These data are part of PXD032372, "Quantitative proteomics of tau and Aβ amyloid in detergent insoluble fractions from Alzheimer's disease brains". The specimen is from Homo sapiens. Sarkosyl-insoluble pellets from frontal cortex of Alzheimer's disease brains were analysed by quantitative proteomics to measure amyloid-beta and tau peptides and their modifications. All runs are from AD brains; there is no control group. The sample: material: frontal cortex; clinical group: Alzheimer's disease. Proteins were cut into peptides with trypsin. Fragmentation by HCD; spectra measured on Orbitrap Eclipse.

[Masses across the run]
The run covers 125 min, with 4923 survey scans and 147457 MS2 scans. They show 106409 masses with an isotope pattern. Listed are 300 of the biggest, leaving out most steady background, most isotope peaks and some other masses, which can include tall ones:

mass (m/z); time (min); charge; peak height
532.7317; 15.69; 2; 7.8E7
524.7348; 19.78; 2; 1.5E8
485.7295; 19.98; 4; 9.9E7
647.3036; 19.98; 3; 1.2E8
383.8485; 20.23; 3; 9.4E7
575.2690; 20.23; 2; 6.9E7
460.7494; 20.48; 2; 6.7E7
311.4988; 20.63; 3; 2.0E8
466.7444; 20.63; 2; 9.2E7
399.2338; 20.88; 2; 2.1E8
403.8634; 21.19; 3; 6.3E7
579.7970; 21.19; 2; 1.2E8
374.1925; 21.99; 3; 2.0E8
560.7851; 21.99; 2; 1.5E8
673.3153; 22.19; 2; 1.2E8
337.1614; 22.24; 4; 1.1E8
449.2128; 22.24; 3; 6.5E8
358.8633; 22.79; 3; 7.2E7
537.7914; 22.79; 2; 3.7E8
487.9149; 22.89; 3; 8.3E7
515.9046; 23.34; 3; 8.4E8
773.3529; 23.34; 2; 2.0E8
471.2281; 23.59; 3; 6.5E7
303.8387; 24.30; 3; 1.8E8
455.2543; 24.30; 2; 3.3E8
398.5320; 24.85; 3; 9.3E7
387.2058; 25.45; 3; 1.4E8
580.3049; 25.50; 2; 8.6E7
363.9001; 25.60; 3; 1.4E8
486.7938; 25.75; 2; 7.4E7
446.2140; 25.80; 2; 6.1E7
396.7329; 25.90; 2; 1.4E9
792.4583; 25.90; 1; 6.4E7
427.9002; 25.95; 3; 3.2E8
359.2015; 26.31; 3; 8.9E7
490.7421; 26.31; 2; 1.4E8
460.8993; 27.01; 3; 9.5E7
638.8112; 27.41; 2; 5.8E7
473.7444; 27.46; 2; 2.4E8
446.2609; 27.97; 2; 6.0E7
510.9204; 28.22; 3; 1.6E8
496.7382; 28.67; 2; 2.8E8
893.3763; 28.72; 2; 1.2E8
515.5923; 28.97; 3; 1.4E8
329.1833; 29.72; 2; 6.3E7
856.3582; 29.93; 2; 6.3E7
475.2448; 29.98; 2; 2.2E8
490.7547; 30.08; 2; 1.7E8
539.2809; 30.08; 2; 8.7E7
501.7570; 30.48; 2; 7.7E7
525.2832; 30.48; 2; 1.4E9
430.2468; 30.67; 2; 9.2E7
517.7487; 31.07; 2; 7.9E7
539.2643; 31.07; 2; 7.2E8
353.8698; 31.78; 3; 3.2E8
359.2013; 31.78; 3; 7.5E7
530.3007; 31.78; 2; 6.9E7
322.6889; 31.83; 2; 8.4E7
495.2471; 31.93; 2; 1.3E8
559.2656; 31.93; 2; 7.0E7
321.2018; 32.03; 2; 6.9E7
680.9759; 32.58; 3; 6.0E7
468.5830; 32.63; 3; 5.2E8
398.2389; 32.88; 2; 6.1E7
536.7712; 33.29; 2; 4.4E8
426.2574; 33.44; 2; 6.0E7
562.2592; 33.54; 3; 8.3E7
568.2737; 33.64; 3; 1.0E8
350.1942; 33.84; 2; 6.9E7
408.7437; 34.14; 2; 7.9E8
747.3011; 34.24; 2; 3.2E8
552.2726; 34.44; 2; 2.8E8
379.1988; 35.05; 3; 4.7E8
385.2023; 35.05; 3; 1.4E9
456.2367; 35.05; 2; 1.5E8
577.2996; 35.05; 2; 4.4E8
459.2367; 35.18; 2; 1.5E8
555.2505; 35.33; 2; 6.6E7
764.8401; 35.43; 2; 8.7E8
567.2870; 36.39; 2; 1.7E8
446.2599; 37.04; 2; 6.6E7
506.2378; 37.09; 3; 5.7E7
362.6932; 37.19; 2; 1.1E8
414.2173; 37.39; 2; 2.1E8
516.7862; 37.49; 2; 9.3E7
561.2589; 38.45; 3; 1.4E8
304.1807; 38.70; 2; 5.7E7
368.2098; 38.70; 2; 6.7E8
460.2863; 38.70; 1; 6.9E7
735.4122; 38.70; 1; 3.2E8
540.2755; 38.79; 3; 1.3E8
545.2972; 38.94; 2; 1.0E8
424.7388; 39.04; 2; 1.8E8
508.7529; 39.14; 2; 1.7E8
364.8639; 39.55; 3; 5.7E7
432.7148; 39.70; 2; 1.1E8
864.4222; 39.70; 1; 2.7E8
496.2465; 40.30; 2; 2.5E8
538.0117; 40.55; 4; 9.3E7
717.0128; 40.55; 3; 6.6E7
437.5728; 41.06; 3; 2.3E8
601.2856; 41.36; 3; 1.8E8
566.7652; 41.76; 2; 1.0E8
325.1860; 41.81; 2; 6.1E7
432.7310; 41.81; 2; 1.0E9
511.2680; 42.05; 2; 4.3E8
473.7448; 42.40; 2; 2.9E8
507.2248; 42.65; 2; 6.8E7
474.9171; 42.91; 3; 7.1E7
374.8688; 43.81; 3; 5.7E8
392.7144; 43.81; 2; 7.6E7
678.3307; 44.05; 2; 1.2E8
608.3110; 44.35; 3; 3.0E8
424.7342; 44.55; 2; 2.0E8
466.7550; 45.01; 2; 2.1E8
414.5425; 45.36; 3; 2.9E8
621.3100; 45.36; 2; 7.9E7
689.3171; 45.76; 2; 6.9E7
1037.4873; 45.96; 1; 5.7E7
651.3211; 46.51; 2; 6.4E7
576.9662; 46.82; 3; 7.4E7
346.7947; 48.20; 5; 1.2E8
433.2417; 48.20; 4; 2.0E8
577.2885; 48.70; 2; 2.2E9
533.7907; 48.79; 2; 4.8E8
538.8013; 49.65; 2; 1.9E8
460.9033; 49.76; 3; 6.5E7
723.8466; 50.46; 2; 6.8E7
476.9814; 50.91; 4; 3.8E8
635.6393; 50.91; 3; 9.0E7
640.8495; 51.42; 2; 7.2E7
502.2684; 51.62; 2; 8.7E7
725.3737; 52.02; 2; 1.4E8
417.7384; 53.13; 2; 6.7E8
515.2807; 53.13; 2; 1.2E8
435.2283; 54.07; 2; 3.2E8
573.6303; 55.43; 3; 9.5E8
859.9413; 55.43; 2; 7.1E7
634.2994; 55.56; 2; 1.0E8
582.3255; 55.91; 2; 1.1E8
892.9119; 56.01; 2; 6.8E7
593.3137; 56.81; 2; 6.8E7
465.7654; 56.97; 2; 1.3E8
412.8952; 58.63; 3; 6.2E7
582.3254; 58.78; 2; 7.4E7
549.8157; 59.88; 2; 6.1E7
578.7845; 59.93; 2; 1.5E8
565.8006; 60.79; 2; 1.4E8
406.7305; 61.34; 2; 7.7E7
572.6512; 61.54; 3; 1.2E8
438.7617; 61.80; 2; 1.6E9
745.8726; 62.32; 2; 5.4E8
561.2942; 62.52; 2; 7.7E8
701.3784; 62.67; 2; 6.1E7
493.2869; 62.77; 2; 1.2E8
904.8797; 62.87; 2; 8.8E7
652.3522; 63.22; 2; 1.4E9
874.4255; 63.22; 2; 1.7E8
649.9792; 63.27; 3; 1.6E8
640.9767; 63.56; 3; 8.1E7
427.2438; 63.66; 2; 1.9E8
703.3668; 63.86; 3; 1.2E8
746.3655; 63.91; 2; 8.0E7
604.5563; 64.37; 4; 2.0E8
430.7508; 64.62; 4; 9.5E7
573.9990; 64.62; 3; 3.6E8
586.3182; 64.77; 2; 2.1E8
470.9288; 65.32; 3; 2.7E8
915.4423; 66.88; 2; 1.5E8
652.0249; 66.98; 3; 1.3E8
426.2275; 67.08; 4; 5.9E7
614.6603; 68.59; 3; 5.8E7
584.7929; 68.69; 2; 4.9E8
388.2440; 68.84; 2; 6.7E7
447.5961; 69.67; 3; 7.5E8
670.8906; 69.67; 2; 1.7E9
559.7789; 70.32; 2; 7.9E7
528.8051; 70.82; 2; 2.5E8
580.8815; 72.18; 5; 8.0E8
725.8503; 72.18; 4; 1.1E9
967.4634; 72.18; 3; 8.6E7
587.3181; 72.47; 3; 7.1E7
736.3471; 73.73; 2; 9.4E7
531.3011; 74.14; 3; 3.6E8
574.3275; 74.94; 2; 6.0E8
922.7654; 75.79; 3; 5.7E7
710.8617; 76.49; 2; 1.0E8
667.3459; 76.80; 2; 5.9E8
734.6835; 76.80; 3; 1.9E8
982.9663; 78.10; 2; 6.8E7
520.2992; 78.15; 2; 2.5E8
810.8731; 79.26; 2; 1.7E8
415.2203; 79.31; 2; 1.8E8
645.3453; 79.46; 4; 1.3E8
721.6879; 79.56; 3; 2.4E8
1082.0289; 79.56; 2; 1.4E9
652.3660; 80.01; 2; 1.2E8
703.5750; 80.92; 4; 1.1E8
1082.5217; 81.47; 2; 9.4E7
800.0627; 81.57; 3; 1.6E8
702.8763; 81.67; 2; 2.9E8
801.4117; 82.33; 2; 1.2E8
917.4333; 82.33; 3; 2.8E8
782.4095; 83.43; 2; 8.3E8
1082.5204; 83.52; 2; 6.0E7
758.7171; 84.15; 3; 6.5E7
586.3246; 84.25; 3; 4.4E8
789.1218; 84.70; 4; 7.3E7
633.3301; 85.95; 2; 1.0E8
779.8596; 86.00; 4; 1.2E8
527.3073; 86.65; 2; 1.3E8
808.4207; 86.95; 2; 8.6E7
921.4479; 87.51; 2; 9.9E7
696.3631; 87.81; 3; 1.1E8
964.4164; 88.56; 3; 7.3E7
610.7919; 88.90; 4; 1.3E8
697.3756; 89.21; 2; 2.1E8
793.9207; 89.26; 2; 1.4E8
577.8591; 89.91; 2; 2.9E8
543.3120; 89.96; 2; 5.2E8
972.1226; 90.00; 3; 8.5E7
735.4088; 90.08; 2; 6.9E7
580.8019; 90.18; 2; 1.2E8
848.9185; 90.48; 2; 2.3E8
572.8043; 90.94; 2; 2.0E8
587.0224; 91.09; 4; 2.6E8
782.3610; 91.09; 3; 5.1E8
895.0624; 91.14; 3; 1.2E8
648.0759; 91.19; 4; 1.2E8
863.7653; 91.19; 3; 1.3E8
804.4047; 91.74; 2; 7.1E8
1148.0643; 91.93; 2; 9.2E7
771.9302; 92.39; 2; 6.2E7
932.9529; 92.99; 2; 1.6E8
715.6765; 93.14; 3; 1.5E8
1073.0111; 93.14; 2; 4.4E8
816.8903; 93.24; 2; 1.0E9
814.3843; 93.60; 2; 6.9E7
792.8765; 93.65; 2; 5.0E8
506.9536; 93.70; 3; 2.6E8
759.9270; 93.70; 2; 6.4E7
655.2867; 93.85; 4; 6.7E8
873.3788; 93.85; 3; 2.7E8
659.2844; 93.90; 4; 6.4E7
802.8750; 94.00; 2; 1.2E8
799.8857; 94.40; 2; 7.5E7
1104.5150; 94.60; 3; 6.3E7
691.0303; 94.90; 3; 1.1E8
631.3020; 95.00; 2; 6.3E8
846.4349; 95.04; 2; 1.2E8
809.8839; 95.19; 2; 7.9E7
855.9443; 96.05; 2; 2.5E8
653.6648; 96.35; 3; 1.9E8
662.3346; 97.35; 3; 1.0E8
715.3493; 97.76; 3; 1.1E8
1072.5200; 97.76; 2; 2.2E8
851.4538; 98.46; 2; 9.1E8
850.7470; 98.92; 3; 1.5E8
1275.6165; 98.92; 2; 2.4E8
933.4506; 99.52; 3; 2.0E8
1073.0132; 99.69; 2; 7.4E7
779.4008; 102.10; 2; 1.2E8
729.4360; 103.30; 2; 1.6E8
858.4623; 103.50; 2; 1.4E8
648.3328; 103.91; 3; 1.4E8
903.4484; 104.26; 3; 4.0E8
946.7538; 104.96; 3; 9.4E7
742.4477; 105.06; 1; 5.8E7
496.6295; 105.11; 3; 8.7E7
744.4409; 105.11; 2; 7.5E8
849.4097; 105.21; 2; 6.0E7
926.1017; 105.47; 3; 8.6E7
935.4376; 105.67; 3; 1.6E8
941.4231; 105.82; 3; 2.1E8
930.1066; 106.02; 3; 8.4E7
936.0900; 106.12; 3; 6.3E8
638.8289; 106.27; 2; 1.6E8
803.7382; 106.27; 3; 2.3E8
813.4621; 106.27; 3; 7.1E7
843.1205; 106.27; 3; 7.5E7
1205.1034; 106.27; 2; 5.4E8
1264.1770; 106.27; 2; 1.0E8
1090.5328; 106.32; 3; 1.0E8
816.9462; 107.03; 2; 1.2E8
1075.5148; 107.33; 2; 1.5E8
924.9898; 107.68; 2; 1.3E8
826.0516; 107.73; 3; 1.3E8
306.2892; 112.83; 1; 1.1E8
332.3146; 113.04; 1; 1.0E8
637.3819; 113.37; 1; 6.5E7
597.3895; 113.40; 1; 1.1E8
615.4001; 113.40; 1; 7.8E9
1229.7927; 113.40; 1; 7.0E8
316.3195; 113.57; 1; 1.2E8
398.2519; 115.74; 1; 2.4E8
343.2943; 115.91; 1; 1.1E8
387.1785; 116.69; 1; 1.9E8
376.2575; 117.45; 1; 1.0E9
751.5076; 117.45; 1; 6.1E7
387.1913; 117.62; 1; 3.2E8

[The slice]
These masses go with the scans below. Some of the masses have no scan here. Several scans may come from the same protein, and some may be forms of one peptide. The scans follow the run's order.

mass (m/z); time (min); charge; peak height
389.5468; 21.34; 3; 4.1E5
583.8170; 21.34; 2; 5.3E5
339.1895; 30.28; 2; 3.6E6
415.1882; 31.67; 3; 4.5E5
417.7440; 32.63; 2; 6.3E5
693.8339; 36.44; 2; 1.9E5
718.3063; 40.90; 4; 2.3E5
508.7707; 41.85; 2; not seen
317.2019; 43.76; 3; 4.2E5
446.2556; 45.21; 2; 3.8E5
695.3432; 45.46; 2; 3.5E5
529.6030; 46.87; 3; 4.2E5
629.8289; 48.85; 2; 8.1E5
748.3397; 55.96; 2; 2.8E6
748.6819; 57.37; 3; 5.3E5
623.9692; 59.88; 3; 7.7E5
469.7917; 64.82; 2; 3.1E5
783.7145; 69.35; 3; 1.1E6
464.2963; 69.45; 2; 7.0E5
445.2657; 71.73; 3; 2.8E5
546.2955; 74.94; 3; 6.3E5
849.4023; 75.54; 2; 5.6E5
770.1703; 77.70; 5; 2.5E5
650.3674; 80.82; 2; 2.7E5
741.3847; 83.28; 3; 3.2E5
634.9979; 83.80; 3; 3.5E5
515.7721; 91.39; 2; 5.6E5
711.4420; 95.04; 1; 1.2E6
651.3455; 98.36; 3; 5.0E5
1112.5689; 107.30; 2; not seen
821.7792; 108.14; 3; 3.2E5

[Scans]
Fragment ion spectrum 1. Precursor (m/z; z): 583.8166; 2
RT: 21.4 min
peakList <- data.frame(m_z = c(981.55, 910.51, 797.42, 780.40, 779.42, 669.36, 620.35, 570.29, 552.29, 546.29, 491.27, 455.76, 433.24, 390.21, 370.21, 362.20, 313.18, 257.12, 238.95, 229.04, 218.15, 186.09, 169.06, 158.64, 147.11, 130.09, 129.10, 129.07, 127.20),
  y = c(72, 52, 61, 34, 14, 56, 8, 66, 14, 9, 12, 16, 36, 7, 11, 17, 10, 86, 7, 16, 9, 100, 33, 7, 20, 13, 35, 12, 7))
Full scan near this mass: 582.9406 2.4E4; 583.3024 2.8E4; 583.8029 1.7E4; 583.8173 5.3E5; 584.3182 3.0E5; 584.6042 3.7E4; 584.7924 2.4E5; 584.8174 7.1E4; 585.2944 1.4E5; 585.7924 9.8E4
Interpreted peaks: 129.07 internal AG; 129.10 y(1)-18; 130.09 y(1)-17; 147.11 y(1); 169.06 b(2)-17; 186.09 b(2); 218.15 y(2); 257.12 b(3); 313.18 internal QAL; 362.20 y(4); 370.21 b(4); 390.21 y(8)-18(2+); 433.24 y(5); 455.76 y(9)(2+); 491.27 y(10)(2+); 546.29 y(11)-18(2+); 552.29 y(6)-18; 570.29 y(6); 669.36 y(7); 779.42 y(8)-18; 780.40 y(8)-17; 797.42 y(8); 910.51 y(9); 981.55 y(10)
Possible peptides:
1. GQALQVHAGSAK	firm
Source protein: Peroxisomal 2,4-dienoyl-CoA reductase [(3E)-enoyl-CoA-producing] (DECR2, Q9NUI1)

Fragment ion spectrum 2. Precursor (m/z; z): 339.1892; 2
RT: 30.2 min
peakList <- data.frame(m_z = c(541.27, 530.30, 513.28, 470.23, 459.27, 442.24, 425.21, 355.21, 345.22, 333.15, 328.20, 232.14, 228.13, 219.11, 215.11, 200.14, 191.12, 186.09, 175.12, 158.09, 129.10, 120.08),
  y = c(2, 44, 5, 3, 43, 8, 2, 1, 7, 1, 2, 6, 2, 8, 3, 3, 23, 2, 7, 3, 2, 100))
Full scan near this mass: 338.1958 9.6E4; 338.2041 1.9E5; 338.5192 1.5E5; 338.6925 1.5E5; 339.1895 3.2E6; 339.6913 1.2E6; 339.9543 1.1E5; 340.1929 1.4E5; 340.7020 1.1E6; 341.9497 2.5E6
Interpreted peaks: 120.08 Imm-F; 158.09 y(1)-17; 175.12 y(1); 186.09 internal AGG; 191.12 a(2); 219.11 b(2); 228.13 internal GGL; 328.20 y(3)-17; 333.15 b(4); 345.22 y(3); 442.24 y(5)-17; 459.27 y(5); 513.28 y(6)-17; 530.30 y(6)
Possible peptides:
1. FAGGGLR	good
Source protein: Sperm acrosome membrane-associated protein 6 (SPACA6, W5XKT8)

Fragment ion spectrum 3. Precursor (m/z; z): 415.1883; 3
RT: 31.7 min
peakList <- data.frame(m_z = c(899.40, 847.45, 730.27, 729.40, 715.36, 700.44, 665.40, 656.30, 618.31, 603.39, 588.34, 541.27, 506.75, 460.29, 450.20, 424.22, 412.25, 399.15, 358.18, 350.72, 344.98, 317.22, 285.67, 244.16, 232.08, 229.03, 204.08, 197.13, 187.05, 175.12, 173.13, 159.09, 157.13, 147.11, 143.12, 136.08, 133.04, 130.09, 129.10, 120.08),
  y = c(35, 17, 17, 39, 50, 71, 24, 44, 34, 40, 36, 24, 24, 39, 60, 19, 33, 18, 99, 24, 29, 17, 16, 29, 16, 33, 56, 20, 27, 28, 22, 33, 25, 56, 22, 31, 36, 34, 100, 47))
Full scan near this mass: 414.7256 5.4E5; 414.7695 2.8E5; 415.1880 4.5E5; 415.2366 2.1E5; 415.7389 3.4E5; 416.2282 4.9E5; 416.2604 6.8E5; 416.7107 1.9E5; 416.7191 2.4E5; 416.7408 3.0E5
Interpreted peaks: 129.10 y(1)-18; 130.09 y(1)-17; 133.04 a(1); 147.11 y(1); 159.09 Imm-W; 204.08 a(2); 232.08 b(2); 450.20 y(7)(2+); 506.75 y(8)(2+); 541.27 y(4); 656.30 y(5); 899.40 y(7)
Possible peptides:
1. C(cam)ALGWDHQEK	firm
Source protein: Src substrate cortactin (CTTN, Q14247)

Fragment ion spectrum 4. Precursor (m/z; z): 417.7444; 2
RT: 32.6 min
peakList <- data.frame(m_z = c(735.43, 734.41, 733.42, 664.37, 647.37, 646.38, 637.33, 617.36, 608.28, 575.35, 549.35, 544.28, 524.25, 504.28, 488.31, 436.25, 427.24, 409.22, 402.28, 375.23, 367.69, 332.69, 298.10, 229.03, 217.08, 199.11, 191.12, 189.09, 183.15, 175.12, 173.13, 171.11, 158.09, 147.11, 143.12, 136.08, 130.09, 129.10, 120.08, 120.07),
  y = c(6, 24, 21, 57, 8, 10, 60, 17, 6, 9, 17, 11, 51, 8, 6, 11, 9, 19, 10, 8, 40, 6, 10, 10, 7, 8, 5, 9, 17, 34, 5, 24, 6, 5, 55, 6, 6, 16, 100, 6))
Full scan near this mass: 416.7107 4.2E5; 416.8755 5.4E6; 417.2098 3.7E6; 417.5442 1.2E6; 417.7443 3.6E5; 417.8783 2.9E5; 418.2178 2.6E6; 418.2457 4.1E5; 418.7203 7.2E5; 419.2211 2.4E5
Interpreted peaks: 120.08 Imm-F; 143.12 a(2); 158.09 y(1)-17; 171.11 b(2); 175.12 y(1); 332.69 y(5)(2+); 402.28 y(3); 549.35 y(4); 664.37 y(5)
Possible peptides:
1. GIDFVKR	good
Source protein: Sodium channel protein type 2 subunit alpha (SCN2A, Q99250) (or a close relative)
Another precursor seems to contribute: FAC(cam)HSASLTVR (3+), giving 375.23 y(3); 488.31 y(4); 575.35 y(5); 646.38 y(6)

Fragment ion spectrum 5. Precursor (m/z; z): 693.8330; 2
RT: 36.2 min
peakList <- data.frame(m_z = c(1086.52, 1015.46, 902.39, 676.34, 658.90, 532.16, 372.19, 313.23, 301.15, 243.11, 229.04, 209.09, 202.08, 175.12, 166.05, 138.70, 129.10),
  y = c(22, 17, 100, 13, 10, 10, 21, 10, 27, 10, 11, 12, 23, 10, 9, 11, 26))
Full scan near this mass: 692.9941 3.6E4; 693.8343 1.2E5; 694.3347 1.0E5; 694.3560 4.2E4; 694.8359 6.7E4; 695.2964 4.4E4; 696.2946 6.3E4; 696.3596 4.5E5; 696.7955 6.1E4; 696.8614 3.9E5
Interpreted peaks: 175.12 y(1); 202.08 b(2); 301.15 b(3); 372.19 b(4); 902.39 y(9); 1015.46 y(10); 1086.52 y(11)
Possible peptides:
1. SNVALPANSEDGGR	good
Source protein: Ubiquitin carboxyl-terminal hydrolase 43 (USP43, Q70EL4)

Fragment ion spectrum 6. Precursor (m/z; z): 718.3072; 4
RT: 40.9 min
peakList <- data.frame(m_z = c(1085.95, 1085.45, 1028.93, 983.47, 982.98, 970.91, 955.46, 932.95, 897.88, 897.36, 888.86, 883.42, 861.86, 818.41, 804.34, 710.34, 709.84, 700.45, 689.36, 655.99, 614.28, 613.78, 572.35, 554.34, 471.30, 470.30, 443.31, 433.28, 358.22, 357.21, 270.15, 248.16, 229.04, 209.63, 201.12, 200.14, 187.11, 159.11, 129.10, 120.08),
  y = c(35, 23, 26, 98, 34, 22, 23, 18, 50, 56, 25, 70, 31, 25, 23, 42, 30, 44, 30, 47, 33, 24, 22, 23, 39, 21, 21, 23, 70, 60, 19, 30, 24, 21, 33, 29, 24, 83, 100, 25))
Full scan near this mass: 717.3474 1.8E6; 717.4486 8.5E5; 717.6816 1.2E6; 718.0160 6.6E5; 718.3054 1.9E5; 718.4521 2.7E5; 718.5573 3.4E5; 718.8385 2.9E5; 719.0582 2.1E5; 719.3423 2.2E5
Interpreted peaks: 120.08 Imm-F; 200.14 b(2); 209.63 y(3)(2+); 613.78 y(10)(2+); 614.28 y(10)(2+) M+1; 804.34 y(13)(2+); 861.86 y(14)(2+); 888.86 y(15)-17(2+); 897.36 y(15)(2+); 970.91 y(16)(2+); 1085.45 y(18)(2+); 1085.95 y(18)(2+) M+1
Possible peptides:
1. AKDIGSENDFADDEHSTFEDNDSRR	good
Source protein: Sodium channel protein type 2 subunit alpha (SCN2A, Q99250)

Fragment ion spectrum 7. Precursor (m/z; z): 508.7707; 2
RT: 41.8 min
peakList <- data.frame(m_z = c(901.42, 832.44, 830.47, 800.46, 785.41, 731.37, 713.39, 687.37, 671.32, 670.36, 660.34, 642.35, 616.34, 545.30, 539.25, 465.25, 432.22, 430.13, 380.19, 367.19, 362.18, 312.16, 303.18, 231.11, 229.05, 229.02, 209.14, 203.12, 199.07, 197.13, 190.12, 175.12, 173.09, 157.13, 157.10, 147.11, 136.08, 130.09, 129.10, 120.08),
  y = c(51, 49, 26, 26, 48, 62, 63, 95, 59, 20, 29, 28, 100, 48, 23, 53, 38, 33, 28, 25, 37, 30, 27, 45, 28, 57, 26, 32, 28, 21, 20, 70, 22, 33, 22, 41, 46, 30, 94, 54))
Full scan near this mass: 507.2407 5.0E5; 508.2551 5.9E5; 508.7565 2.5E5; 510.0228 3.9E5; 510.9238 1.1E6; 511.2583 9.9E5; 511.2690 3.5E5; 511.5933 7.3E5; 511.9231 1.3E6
Interpreted peaks: 175.12 y(1); 199.07 b(2)-18; 303.18 y(2); 312.16 b(3)-18; 432.22 y(3); 545.30 y(4); 616.34 y(5); 687.37 y(6); 800.46 y(7)
Possible peptides:
1. ESLAAIEQR	firm
Source protein: Sodium channel protein type 2 subunit alpha (SCN2A, Q99250) (or a close relative)

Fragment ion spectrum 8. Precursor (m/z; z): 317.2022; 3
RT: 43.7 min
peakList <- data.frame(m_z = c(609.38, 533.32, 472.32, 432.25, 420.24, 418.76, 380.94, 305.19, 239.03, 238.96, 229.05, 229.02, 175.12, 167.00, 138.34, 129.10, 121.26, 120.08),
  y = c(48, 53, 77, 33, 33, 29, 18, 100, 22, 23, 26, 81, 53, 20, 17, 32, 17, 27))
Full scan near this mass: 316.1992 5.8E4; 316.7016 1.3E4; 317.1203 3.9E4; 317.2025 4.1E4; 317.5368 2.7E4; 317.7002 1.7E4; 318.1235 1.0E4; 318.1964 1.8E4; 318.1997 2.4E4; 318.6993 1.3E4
Interpreted peaks: 175.12 y(1); 305.19 y(5)(2+); 418.76 y(8)(2+); 472.32 y(4); 609.38 y(5)
Possible peptides:
1. LAGVHALLR	good
Source protein: Vacuolar protein sorting-associated protein 51 homolog (VPS51, Q9UID3)

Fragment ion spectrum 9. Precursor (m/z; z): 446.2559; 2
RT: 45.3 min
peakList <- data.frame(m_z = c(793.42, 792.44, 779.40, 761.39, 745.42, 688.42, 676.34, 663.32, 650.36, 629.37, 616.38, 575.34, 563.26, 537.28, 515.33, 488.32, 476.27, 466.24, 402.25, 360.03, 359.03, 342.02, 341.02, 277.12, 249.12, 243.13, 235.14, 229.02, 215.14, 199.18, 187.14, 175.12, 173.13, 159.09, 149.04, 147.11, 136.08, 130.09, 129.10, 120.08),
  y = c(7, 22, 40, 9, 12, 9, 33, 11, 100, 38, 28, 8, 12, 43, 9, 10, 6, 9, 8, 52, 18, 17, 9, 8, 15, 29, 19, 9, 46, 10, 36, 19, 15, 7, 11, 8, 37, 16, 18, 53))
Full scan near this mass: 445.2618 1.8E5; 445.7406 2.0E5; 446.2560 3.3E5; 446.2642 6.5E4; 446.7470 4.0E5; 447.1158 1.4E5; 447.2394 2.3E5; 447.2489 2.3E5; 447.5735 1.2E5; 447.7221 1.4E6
Interpreted peaks: 136.08 Imm-Y; 175.12 y(1); 235.14 a(2); 402.25 y(3); 515.33 y(4); 629.37 y(5); 792.44 y(6)
Possible peptides:
1. VYNLINR	good
Source protein: TRAF2 and NCK-interacting protein kinase (TNIK, Q9UKE5)
Another precursor seems to contribute: LELAQYR (2+), giving 243.13 b(2); 466.24 y(3); 537.28 y(4); 650.36 y(5); 779.40 y(6)

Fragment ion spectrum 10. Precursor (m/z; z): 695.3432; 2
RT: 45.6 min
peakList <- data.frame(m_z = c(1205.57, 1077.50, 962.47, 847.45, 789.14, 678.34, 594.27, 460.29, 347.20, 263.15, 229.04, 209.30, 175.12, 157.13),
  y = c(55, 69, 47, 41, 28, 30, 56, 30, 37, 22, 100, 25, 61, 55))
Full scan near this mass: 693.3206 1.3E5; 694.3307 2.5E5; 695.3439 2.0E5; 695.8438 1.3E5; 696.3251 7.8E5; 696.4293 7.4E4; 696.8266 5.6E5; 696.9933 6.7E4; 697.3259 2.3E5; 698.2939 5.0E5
Interpreted peaks: 157.13 a(2); 175.12 y(1); 347.20 y(3); 460.29 y(4); 594.27 y(10)-18(2+); 847.45 y(7); 962.47 y(8); 1077.50 y(9); 1205.57 y(10)
Possible peptides:
1. AIQDDC(cam)QVITAR	firm
Source protein: Vacuolar protein sorting-associated protein 51 homolog (VPS51, Q9UID3)

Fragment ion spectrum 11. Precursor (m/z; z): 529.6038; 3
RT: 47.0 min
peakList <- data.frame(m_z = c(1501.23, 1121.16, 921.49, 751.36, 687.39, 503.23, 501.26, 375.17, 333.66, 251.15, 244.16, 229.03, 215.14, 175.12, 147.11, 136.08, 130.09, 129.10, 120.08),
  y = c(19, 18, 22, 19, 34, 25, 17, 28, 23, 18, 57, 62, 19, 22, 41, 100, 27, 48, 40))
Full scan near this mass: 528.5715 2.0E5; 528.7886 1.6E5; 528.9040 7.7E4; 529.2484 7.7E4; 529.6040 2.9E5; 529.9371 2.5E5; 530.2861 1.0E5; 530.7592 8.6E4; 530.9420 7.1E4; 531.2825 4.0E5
Interpreted peaks: 129.10 y(1)-18; 130.09 y(1)-17; 136.08 Imm-Y; 147.11 y(1); 244.16 y(2); 251.15 b(2); 333.66 b(5)(2+); 375.17 b(6)-18(2+); 503.23 b(4); 921.49 y(8)
Possible peptides:
1. HLDHYTVYNLSPK	good
Source protein: Auxilin (DNAJC6, O75061)

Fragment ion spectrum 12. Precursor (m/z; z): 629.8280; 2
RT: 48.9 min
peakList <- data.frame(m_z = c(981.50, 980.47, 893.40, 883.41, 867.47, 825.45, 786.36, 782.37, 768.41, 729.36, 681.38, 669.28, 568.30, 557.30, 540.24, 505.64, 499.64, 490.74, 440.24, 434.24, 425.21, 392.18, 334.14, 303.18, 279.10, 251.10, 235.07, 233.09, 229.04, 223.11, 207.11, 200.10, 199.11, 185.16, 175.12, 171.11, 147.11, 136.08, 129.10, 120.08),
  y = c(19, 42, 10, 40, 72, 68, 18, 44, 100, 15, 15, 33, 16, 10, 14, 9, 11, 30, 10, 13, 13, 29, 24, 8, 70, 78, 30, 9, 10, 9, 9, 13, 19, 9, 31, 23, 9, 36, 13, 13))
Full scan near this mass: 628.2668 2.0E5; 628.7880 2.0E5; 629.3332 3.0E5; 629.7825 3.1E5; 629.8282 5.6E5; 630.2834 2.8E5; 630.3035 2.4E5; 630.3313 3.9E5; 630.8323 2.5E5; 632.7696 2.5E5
Interpreted peaks: 136.08 Imm-Y; 175.12 y(1); 251.10 a(2); 279.10 b(2); 303.18 y(2); 392.18 b(3); 434.24 y(7)(2+); 440.24 y(3); 568.30 y(4); 681.38 y(5); 768.41 y(6); 867.47 y(7)
Possible peptides:
1. DYLVSLQHQR	firm
Source protein: TRAF2 and NCK-interacting protein kinase (TNIK, Q9UKE5)

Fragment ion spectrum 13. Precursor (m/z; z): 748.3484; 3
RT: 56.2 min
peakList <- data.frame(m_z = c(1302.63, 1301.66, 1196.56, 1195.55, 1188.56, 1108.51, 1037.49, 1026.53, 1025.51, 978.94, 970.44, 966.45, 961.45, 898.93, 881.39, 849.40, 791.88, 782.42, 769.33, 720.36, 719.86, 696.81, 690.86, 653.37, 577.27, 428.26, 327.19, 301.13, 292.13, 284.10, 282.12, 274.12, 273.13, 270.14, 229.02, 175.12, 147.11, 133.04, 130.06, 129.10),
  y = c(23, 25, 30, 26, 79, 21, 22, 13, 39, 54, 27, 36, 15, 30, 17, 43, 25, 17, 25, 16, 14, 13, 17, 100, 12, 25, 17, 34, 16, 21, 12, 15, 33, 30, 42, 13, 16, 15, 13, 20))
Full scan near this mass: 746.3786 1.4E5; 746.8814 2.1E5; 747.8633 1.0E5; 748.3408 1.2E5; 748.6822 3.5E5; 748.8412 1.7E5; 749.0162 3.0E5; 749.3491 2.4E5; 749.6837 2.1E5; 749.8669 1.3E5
Interpreted peaks: 133.04 Imm-C(cam); 175.12 y(1); 270.14 b(3)-18; 327.19 y(6)(2+); 428.26 y(4); 653.37 y(6); 719.86 y(12)(2+); 720.36 y(12)(2+) M+1; 782.42 y(7); 791.88 y(14)(2+); 1025.51 y(9); 1037.49 b(10)-18; 1188.56 y(10); 1301.66 y(11)
Possible peptides:
1. SSLC(cam)VNGSHIYNEEPQGPVR	good
Source protein: Rab11 family-interacting protein 5 (RAB11FIP5, Q9BXF6)

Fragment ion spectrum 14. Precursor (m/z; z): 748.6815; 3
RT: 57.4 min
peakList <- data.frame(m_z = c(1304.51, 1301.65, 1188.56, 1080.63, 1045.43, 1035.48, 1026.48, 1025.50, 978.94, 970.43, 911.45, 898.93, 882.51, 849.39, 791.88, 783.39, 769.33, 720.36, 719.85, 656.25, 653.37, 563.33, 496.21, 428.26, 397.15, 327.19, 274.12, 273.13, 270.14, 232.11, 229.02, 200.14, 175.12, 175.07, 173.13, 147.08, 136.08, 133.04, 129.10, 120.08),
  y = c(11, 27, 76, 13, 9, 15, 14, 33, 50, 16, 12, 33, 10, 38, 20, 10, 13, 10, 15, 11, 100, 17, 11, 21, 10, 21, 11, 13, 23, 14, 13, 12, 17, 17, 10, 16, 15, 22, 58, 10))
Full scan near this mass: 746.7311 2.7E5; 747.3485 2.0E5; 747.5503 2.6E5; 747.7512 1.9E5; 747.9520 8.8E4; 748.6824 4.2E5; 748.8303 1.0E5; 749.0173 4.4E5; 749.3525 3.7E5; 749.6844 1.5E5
Against scan 13, this peptide measures about 1.00 Da heavier. Recurring here: that scan's y(4), y(6), y(6)(2+), y(9), y(10), y(11), y(12)(2+) and y(14)(2+).
Interpreted peaks: 133.04 Imm-C(cam); 136.08 Imm-Y; 147.08 a(2); 175.07 b(2); 175.12 y(1); 270.14 b(3)-18; 274.12 internal LC(cam); 327.19 y(6)(2+); 397.15 internal N(deam)GSH; 428.26 y(4); 653.37 y(6); 719.85 y(12)(2+); 791.88 y(14)(2+); 849.39 y(15)(2+); 898.93 y(16)(2+); 911.45 y(8); 970.43 y(17)-17(2+); 978.94 y(17)(2+); 1025.50 y(9); 1026.48 y(18)-18(2+); 1188.56 y(10); 1301.65 y(11)
Possible peptides:
1. SSLC(cam)VN(deam)GSHIYNEEPQGPVR	firm
Source protein: Rab11 family-interacting protein 5 (RAB11FIP5, Q9BXF6)

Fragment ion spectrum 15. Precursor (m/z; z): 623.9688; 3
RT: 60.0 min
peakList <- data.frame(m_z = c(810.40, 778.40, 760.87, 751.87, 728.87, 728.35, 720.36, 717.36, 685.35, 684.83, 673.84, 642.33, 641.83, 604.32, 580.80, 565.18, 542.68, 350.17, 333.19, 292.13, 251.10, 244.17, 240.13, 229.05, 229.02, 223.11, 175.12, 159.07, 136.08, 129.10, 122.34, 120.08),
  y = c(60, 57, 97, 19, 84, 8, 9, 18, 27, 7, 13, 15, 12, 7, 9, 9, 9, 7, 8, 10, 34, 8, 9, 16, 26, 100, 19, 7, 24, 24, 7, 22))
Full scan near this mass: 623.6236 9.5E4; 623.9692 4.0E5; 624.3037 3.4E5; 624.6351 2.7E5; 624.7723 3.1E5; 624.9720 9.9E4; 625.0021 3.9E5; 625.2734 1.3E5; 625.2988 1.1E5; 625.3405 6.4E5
Interpreted peaks: 136.08 Imm-Y; 175.12 y(1); 223.11 a(2); 251.10 b(2); 350.17 b(3); 580.80 y(11)(2+); 641.83 y(13)-64(2+); 642.33 y(13)-64(2+) M+1; 673.84 y(13)(2+); 685.35 y(14)-64(2+); 717.36 y(14)(2+); 728.87 y(15)-64(2+); 751.87 y(15)-18(2+); 760.87 y(15)(2+); 778.40 y(16)-64(2+); 810.40 y(16)(2+)
Possible peptides:
1. SYVSSGEMM(ox)VGGLAPGRR	tentative
2. SYVSSGEM(ox)MVGGLAPGRR	speculative
Localization is not certain.
Source protein: Glial fibrillary acidic protein (GFAP, P14136)

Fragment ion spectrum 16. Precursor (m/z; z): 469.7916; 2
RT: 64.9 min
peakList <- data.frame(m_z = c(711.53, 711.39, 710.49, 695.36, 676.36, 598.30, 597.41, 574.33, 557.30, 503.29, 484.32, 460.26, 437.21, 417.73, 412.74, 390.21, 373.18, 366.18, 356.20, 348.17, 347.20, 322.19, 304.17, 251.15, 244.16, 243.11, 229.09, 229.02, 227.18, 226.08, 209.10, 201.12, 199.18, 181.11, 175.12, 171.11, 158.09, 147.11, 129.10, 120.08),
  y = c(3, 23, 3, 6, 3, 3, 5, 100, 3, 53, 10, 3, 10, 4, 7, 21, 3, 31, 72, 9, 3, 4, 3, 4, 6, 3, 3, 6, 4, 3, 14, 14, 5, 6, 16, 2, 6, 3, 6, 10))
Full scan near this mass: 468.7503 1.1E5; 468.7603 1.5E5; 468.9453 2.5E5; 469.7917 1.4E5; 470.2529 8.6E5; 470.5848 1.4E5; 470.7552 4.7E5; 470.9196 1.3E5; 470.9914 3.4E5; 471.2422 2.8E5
Interpreted peaks: 158.09 y(1)-17; 175.12 y(1); 229.09 b(2); 484.32 y(4); 597.41 y(5); 710.49 y(6)
Possible peptides:
1. NNLIPIVR	tentative
Source protein: Electroneutral sodium bicarbonate exchanger 1 (SLC4A8, Q2Y0W8), if the peptide is right
Another precursor seems to contribute: GGPGPAVASAR (2+), giving 366.18 b(5); 437.21 b(6); 503.29 y(5); 574.33 y(6)

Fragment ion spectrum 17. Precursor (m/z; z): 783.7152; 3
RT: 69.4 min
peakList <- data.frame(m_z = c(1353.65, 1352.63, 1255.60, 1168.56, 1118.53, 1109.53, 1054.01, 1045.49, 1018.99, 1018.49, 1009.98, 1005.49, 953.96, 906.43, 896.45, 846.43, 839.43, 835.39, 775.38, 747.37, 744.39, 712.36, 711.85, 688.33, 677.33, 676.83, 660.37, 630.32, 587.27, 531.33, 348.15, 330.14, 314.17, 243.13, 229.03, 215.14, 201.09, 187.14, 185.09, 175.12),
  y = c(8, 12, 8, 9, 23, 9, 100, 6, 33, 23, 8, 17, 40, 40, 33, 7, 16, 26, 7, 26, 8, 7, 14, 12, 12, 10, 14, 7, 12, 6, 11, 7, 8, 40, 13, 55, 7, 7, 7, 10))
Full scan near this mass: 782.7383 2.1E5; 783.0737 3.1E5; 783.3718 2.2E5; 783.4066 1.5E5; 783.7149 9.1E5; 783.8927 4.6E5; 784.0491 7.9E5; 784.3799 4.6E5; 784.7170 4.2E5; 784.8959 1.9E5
Interpreted peaks: 175.12 y(1); 201.09 internal EA; 215.14 a(2); 243.13 b(2); 314.17 b(3); 531.33 y(5); 630.32 y(11)(2+); 660.37 y(6); 711.85 y(12)(2+); 747.37 y(13)(2+); 775.38 y(7); 839.43 y(15)(2+); 846.43 y(8); 896.45 y(16)(2+); 953.96 y(17)(2+); 1009.98 y(18)-17(2+); 1018.49 y(18)(2+); 1018.99 y(18)(2+) M+1; 1045.49 y(19)-17(2+); 1054.01 y(19)(2+); 1109.53 y(20)-18(2+); 1118.53 y(20)(2+)
Possible peptides:
1. LEAEN(deam)NLAAYRQEADEATLAR	good
2. LEAENN(deam)LAAYRQEADEATLAR	speculative
Localization is not certain.
Source protein: Glial fibrillary acidic protein (GFAP, P14136)

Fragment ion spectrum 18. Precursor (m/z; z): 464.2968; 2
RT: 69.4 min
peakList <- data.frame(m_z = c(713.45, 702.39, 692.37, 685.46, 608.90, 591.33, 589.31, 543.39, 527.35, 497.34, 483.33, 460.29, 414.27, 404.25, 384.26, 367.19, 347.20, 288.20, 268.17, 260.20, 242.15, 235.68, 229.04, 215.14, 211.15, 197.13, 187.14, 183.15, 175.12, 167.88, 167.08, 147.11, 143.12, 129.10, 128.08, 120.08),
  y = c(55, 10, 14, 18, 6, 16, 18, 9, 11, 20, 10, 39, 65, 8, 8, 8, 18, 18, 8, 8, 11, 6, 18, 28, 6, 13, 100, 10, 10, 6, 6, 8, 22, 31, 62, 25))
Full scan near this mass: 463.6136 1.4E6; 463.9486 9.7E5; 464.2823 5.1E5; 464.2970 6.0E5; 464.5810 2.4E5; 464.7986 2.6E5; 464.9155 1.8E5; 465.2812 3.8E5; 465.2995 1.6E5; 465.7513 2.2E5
Interpreted peaks: 129.10 y(1)-18; 147.11 y(1); 187.14 a(2); 197.13 b(2)-18; 215.14 b(2); 260.20 y(2); 268.17 internal IPG; 414.27 y(4); 527.35 y(5); 713.45 y(7)
Possible peptides:
1. TISVIPGLK	firm
Source protein: Sodium channel protein type 2 subunit alpha (SCN2A, Q99250) (or a close relative)
Another precursor seems to contribute: LKGAILTTMLATR (3+), giving 175.12 y(1); 347.20 y(3); 460.29 y(4); 483.33 b(5); 591.33 y(5); 692.37 y(6)

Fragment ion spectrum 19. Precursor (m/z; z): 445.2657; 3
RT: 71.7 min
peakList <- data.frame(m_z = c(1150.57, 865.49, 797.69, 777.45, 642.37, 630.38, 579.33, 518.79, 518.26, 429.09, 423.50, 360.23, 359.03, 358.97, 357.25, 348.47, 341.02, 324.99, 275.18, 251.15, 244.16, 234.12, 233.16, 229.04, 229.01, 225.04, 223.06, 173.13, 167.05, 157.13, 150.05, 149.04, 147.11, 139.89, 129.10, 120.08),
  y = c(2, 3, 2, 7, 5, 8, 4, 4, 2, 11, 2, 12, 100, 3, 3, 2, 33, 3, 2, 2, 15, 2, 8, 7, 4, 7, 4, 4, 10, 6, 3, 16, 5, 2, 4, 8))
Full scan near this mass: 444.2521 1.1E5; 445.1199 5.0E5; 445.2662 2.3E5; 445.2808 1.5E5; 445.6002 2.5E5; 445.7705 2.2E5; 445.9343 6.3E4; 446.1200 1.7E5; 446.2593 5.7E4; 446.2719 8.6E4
Interpreted peaks: 129.10 y(1)-18; 147.11 y(1); 157.13 a(2); 244.16 y(2); 357.25 y(3); 518.79 y(10)(2+); 579.33 b(6); 642.37 y(6)
Possible peptides:
1. ALIHGSIGDILPK	good
Source protein: E3 ubiquitin-protein ligase TRIM37 (TRIM37, O94972)

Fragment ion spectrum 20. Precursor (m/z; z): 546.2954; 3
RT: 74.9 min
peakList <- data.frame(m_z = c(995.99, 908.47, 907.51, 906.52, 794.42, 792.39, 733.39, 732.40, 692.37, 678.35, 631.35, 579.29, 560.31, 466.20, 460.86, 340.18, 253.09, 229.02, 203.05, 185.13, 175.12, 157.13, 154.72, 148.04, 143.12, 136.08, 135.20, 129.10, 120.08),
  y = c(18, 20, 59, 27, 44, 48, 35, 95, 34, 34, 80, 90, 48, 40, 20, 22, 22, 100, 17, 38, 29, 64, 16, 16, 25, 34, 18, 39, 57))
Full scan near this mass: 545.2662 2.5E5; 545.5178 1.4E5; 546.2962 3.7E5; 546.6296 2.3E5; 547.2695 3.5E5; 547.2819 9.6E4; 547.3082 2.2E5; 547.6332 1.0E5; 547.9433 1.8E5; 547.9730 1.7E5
Interpreted peaks: 175.12 y(1); 253.09 b(2); 466.20 b(5); 560.31 y(5); 579.29 b(6); 631.35 y(6); 678.35 b(7); 732.40 y(7); 792.39 b(8)
Possible peptides:
1. DHGGVIVNITATLGNR	firm
Source protein: Peroxisomal 2,4-dienoyl-CoA reductase [(3E)-enoyl-CoA-producing] (DECR2, Q9NUI1)

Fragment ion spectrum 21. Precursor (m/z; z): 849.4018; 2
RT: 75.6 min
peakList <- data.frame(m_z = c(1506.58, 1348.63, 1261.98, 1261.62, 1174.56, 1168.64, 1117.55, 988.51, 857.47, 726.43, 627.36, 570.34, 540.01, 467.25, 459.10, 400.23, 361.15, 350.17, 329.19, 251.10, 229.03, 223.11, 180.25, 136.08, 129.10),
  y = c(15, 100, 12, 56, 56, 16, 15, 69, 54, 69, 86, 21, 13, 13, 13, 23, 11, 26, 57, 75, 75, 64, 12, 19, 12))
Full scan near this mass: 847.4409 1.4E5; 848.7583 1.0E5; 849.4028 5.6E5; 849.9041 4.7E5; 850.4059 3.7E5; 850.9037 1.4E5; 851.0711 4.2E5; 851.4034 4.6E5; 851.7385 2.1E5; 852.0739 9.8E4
Interpreted peaks: 136.08 Imm-Y; 223.11 a(2); 251.10 b(2); 329.19 y(3); 350.17 b(3); 400.23 y(4); 570.34 y(6); 627.36 y(7); 726.43 y(8); 857.47 y(9); 988.51 y(10); 1117.55 y(11); 1174.56 y(12); 1261.62 y(13); 1348.63 y(14)
Possible peptides:
1. SYVSSGEMMVGGLAPGR	firm
Source protein: Glial fibrillary acidic protein (GFAP, P14136)

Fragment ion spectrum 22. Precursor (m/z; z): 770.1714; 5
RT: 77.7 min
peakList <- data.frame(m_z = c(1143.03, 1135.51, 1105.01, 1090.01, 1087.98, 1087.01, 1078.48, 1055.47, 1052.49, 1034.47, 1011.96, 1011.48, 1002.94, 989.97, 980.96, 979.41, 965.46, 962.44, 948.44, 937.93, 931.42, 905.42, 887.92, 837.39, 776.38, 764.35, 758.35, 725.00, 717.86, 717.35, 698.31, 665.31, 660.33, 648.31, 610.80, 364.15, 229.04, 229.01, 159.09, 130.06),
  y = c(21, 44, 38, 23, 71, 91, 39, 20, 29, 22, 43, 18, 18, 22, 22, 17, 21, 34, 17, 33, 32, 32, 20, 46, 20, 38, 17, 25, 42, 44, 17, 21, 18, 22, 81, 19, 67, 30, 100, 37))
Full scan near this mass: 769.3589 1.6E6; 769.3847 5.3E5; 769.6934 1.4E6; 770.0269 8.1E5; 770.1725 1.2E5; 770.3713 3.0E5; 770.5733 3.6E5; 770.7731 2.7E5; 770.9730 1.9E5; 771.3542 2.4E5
Interpreted peaks: 159.09 Imm-W; 610.80 b(13)(2+); 660.33 b(14)(2+); 665.31 y(7)-18; 717.35 b(15)(2+); 725.00 y(21)(3+); 837.39 y(9); 887.92 y(17)(2+); 931.42 y(18)(2+); 980.96 y(19)(2+); 1052.49 b(11); 1078.48 y(21)-17(2+); 1087.01 y(21)(2+)
Possible peptides:
1. SPSPTVHASSTPAVNIQPDVSGGWDWHAKPGGFGMGSK	tentative
Source protein: Auxilin (DNAJC6, O75061), if the peptide is right

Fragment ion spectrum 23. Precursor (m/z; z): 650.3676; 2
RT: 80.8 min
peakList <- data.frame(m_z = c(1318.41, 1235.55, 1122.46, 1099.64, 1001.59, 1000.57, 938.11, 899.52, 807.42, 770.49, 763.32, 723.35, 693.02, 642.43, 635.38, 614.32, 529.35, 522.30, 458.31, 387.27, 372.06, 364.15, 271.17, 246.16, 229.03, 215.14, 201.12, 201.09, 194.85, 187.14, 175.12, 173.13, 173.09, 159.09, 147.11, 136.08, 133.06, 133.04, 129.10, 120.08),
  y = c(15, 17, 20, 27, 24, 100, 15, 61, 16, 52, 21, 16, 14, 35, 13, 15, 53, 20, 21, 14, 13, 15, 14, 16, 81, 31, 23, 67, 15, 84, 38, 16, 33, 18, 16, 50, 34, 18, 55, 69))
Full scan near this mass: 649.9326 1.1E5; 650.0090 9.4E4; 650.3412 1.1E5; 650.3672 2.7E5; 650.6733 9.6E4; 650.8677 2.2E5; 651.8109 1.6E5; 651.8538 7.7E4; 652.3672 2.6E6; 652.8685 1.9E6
Interpreted peaks: 173.09 a(2); 175.12 y(1); 201.09 b(2); 387.27 y(3); 458.31 y(4); 529.35 y(5); 642.43 y(6); 770.49 y(7); 899.52 y(8); 1000.57 y(9); 1099.64 y(10)
Possible peptides:
1. AEVTEQLAALVR	firm
Source protein: Ubiquitin carboxyl-terminal hydrolase 43 (USP43, Q70EL4)

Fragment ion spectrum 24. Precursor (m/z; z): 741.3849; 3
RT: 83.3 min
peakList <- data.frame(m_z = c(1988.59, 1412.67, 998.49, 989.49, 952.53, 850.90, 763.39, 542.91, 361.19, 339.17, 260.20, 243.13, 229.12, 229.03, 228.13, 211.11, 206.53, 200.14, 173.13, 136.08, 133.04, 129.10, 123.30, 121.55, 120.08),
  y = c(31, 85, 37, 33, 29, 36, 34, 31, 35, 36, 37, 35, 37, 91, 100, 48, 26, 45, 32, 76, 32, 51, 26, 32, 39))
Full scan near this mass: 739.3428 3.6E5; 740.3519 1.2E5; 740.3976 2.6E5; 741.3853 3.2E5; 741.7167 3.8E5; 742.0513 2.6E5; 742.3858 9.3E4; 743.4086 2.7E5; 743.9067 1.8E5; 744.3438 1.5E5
Interpreted peaks: 129.10 y(1)-18; 133.04 Imm-C(cam); 136.08 Imm-Y; 200.14 a(2); 211.11 b(2)-17; 228.13 b(2); 229.12 internal VE; 243.13 internal EL; 260.20 y(2); 339.17 b(3)-17; 763.39 y(12)(2+); 989.49 y(16)-17(2+); 1412.67 y(11)
Possible peptides:
1. VQQVELIC(cam)EYNDLKTELK	tentative
Source protein: Putative E3 ubiquitin-protein ligase UBR7 (UBR7, Q8N806), if the peptide is right

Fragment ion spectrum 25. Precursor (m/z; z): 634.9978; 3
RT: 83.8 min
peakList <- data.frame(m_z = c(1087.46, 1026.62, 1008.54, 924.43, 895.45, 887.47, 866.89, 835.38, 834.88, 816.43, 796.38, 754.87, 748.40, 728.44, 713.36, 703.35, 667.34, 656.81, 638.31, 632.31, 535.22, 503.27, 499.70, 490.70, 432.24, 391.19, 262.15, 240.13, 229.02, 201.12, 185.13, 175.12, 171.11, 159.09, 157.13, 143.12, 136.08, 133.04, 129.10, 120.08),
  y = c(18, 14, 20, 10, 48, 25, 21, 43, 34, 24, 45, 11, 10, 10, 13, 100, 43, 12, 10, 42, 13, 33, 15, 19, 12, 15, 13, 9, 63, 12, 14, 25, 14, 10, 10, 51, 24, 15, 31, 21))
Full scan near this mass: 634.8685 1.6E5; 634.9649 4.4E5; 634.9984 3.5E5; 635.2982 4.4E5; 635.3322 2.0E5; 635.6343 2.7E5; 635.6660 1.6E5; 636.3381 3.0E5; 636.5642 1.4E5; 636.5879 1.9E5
Interpreted peaks: 136.08 Imm-Y; 175.12 y(1); 240.13 b(2)-18; 262.15 y(2); 391.19 y(3); 667.34 b(7); 748.40 b(8)-18; 796.38 y(6); 887.47 y(16)(2+); 895.45 b(9); 1008.54 b(10)
Possible peptides:
1. EKPPGASVELVEYLESR	firm
Source protein: Ubiquitin carboxyl-terminal hydrolase 43 (USP43, Q70EL4)

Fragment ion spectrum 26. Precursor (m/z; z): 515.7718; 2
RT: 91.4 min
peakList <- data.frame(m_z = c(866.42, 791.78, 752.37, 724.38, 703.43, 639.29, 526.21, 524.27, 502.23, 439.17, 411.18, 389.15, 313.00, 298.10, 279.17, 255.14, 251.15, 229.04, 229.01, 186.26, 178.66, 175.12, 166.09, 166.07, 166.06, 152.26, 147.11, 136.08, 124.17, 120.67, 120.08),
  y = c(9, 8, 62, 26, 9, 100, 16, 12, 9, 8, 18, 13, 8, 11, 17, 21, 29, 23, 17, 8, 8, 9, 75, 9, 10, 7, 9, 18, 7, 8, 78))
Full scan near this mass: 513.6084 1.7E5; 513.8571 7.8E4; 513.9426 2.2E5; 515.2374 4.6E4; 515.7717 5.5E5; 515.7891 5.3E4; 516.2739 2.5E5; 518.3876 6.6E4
Interpreted peaks: 120.08 Imm-F; 166.09 y(1); 251.15 b(2); 279.17 y(2); 298.10 internal HC(cam); 389.15 internal C(cam)LD; 411.18 b(3); 502.23 internal C(cam)LDI; 524.27 b(4); 526.21 internal HC(cam)LD; 639.29 b(5); 724.38 a(6); 752.37 b(6)
Possible peptides:
1. IHC(cam)LDILF	firm
Source protein: Sodium channel protein type 2 subunit alpha (SCN2A, Q99250) (or a close relative)

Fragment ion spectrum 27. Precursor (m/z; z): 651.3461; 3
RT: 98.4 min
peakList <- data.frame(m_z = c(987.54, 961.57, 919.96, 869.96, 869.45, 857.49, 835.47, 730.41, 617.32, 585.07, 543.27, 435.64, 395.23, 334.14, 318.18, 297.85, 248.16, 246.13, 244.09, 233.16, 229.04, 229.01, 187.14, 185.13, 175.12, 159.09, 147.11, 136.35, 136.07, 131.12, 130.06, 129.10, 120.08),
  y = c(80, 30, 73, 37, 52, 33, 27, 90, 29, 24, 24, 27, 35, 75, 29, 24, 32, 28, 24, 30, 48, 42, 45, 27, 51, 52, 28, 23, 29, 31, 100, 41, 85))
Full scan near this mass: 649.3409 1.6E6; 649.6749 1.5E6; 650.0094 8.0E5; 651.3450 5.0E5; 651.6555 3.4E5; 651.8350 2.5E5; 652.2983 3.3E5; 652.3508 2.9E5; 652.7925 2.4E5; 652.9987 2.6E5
Interpreted peaks: 120.08 Imm-F; 129.10 y(1)-18; 147.11 y(1); 159.09 Imm-W; 187.14 a(2); 248.16 y(2); 395.23 y(3); 857.49 b(7); 869.45 y(14)(2+); 919.96 y(15)(2+)
Possible peptides:
1. ITELRPFNSWEALFTK	good
Source protein: SWI/SNF-related matrix-associated actin-dependent regulator of chromatin subfamily A containing DEAD/H box 1 (SMARCAD1, Q9H4L7)

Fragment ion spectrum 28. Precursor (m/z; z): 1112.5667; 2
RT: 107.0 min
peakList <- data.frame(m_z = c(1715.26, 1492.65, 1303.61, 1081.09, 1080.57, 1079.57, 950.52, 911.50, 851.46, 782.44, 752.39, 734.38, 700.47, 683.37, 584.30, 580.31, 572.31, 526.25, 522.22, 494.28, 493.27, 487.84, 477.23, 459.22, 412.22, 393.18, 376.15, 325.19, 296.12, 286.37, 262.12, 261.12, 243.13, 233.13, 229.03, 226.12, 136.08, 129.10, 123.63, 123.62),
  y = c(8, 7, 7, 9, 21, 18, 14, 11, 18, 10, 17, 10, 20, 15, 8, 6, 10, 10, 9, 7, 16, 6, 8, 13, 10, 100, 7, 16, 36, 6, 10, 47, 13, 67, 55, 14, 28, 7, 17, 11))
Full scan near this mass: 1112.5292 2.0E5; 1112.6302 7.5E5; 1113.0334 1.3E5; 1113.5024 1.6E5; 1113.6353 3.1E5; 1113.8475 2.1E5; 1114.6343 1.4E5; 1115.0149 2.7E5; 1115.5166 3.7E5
Interpreted peaks: nothing assigned
Possible peptides: not identified

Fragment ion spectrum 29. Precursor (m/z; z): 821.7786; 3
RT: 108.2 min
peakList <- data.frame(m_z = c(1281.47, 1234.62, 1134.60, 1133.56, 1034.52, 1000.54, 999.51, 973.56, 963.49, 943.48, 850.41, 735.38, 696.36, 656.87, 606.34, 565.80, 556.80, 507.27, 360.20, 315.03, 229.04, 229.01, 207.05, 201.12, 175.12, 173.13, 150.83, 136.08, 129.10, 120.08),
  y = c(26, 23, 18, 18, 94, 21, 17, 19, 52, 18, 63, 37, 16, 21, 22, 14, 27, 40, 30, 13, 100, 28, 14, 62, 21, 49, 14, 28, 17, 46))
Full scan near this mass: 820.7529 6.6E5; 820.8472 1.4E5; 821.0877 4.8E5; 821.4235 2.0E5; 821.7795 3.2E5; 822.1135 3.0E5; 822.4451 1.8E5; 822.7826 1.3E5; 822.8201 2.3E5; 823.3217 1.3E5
Interpreted peaks: 120.08 Imm-F; 173.13 a(2); 175.12 y(1); 201.12 b(2); 360.20 y(4); 507.27 y(5); 606.34 y(6); 656.87 b(13)-18(2+); 735.38 y(7); 850.41 y(8); 963.49 y(9); 973.56 b(9); 1034.52 y(10); 1234.62 y(12)
Possible peptides:
1. SLIGVDKFLGQATVALDEVFGAGR	good
Source protein: Rab11 family-interacting protein 5 (RAB11FIP5, Q9BXF6)

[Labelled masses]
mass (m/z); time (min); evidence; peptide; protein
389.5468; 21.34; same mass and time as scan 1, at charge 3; GQALQVHAGSAK; DECR2
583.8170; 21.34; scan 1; GQALQVHAGSAK; DECR2
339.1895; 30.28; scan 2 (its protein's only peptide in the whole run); FAGGGLR; SPACA6 (rests on one peptide)
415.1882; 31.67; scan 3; C(cam)ALGWDHQEK; CTTN
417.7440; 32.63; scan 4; GIDFVKR; SCN2A (or a close relative)
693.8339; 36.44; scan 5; SNVALPANSEDGGR; USP43
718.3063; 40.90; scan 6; AKDIGSENDFADDEHSTFEDNDSRR; SCN2A
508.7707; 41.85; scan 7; ESLAAIEQR; SCN2A (or a close relative)
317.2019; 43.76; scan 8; LAGVHALLR; VPS51
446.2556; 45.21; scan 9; VYNLINR; TNIK
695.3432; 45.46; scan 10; AIQDDC(cam)QVITAR; VPS51
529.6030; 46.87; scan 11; HLDHYTVYNLSPK; DNAJC6
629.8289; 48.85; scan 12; DYLVSLQHQR; TNIK
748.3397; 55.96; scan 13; SSLC(cam)VNGSHIYNEEPQGPVR; RAB11FIP5
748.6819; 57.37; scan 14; SSLC(cam)VN(deam)GSHIYNEEPQGPVR; RAB11FIP5
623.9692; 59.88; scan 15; SYVSSGEMM(ox)VGGLAPGRR (site uncertain); GFAP
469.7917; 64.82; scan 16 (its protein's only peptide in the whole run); NNLIPIVR (uncertain); SLC4A8, if the peptide is right (rests on one peptide)
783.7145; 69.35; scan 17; LEAEN(deam)NLAAYRQEADEATLAR (site uncertain); GFAP
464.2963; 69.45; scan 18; TISVIPGLK; SCN2A (or a close relative)
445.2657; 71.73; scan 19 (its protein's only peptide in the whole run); ALIHGSIGDILPK; TRIM37 (rests on one peptide)
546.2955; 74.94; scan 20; DHGGVIVNITATLGNR; DECR2
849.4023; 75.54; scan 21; SYVSSGEMMVGGLAPGR; GFAP
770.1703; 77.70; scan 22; SPSPTVHASSTPAVNIQPDVSGGWDWHAKPGGFGMGSK (uncertain); DNAJC6, if the peptide is right
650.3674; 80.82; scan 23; AEVTEQLAALVR; USP43
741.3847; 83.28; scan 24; VQQVELIC(cam)EYNDLKTELK (uncertain); UBR7, if the peptide is right
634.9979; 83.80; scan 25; EKPPGASVELVEYLESR; USP43
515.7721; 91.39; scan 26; IHC(cam)LDILF; SCN2A (or a close relative)
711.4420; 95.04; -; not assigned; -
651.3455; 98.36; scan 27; ITELRPFNSWEALFTK; SMARCAD1
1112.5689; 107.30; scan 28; not assigned; -
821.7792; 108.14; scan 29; SLIGVDKFLGQATVALDEVFGAGR; RAB11FIP5

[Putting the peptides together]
- Scans 1 and 20: 2 peptides of Peroxisomal 2,4-dienoyl-CoA reductase [(3E)-enoyl-CoA-producing] (DECR2, Q9NUI1). These scans cover residues 155-182 of its 292 residues.
- Scans 4, 6, 7, 18 and 26: 5 peptides of Sodium channel protein type 2 subunit alpha (SCN2A, Q99250). These scans cover residues 20-28, 227-235, 584-608, 1013-1019 and 1852-1859 of its 2005 residues. 4 of the peptides could also come from a close relative.
- Scans 5, 23 and 25: 3 peptides of Ubiquitin carboxyl-terminal hydrolase 43 (USP43, Q70EL4). These scans cover residues 141-152, 823-839 and 868-881 of its 1123 residues.
- Scans 8 and 10: 2 peptides of Vacuolar protein sorting-associated protein 51 homolog (VPS51, Q9UID3). These scans cover residues 167-175 and 221-232 of its 782 residues.
- Scans 9 and 12: 2 peptides of TRAF2 and NCK-interacting protein kinase (TNIK, Q9UKE5). These scans cover residues 498-507 and 1079-1085 of its 1360 residues.
- Scans 13, 14 and 29: 2 peptides of Rab11 family-interacting protein 5 (RAB11FIP5, Q9BXF6). These scans cover residues 116-139 and 334-353 of its 653 residues.
- Scans 15, 17 and 21: 3 peptides of Glial fibrillary acidic protein (GFAP, P14136). These scans cover residues 13-30 and 163-183 of its 432 residues.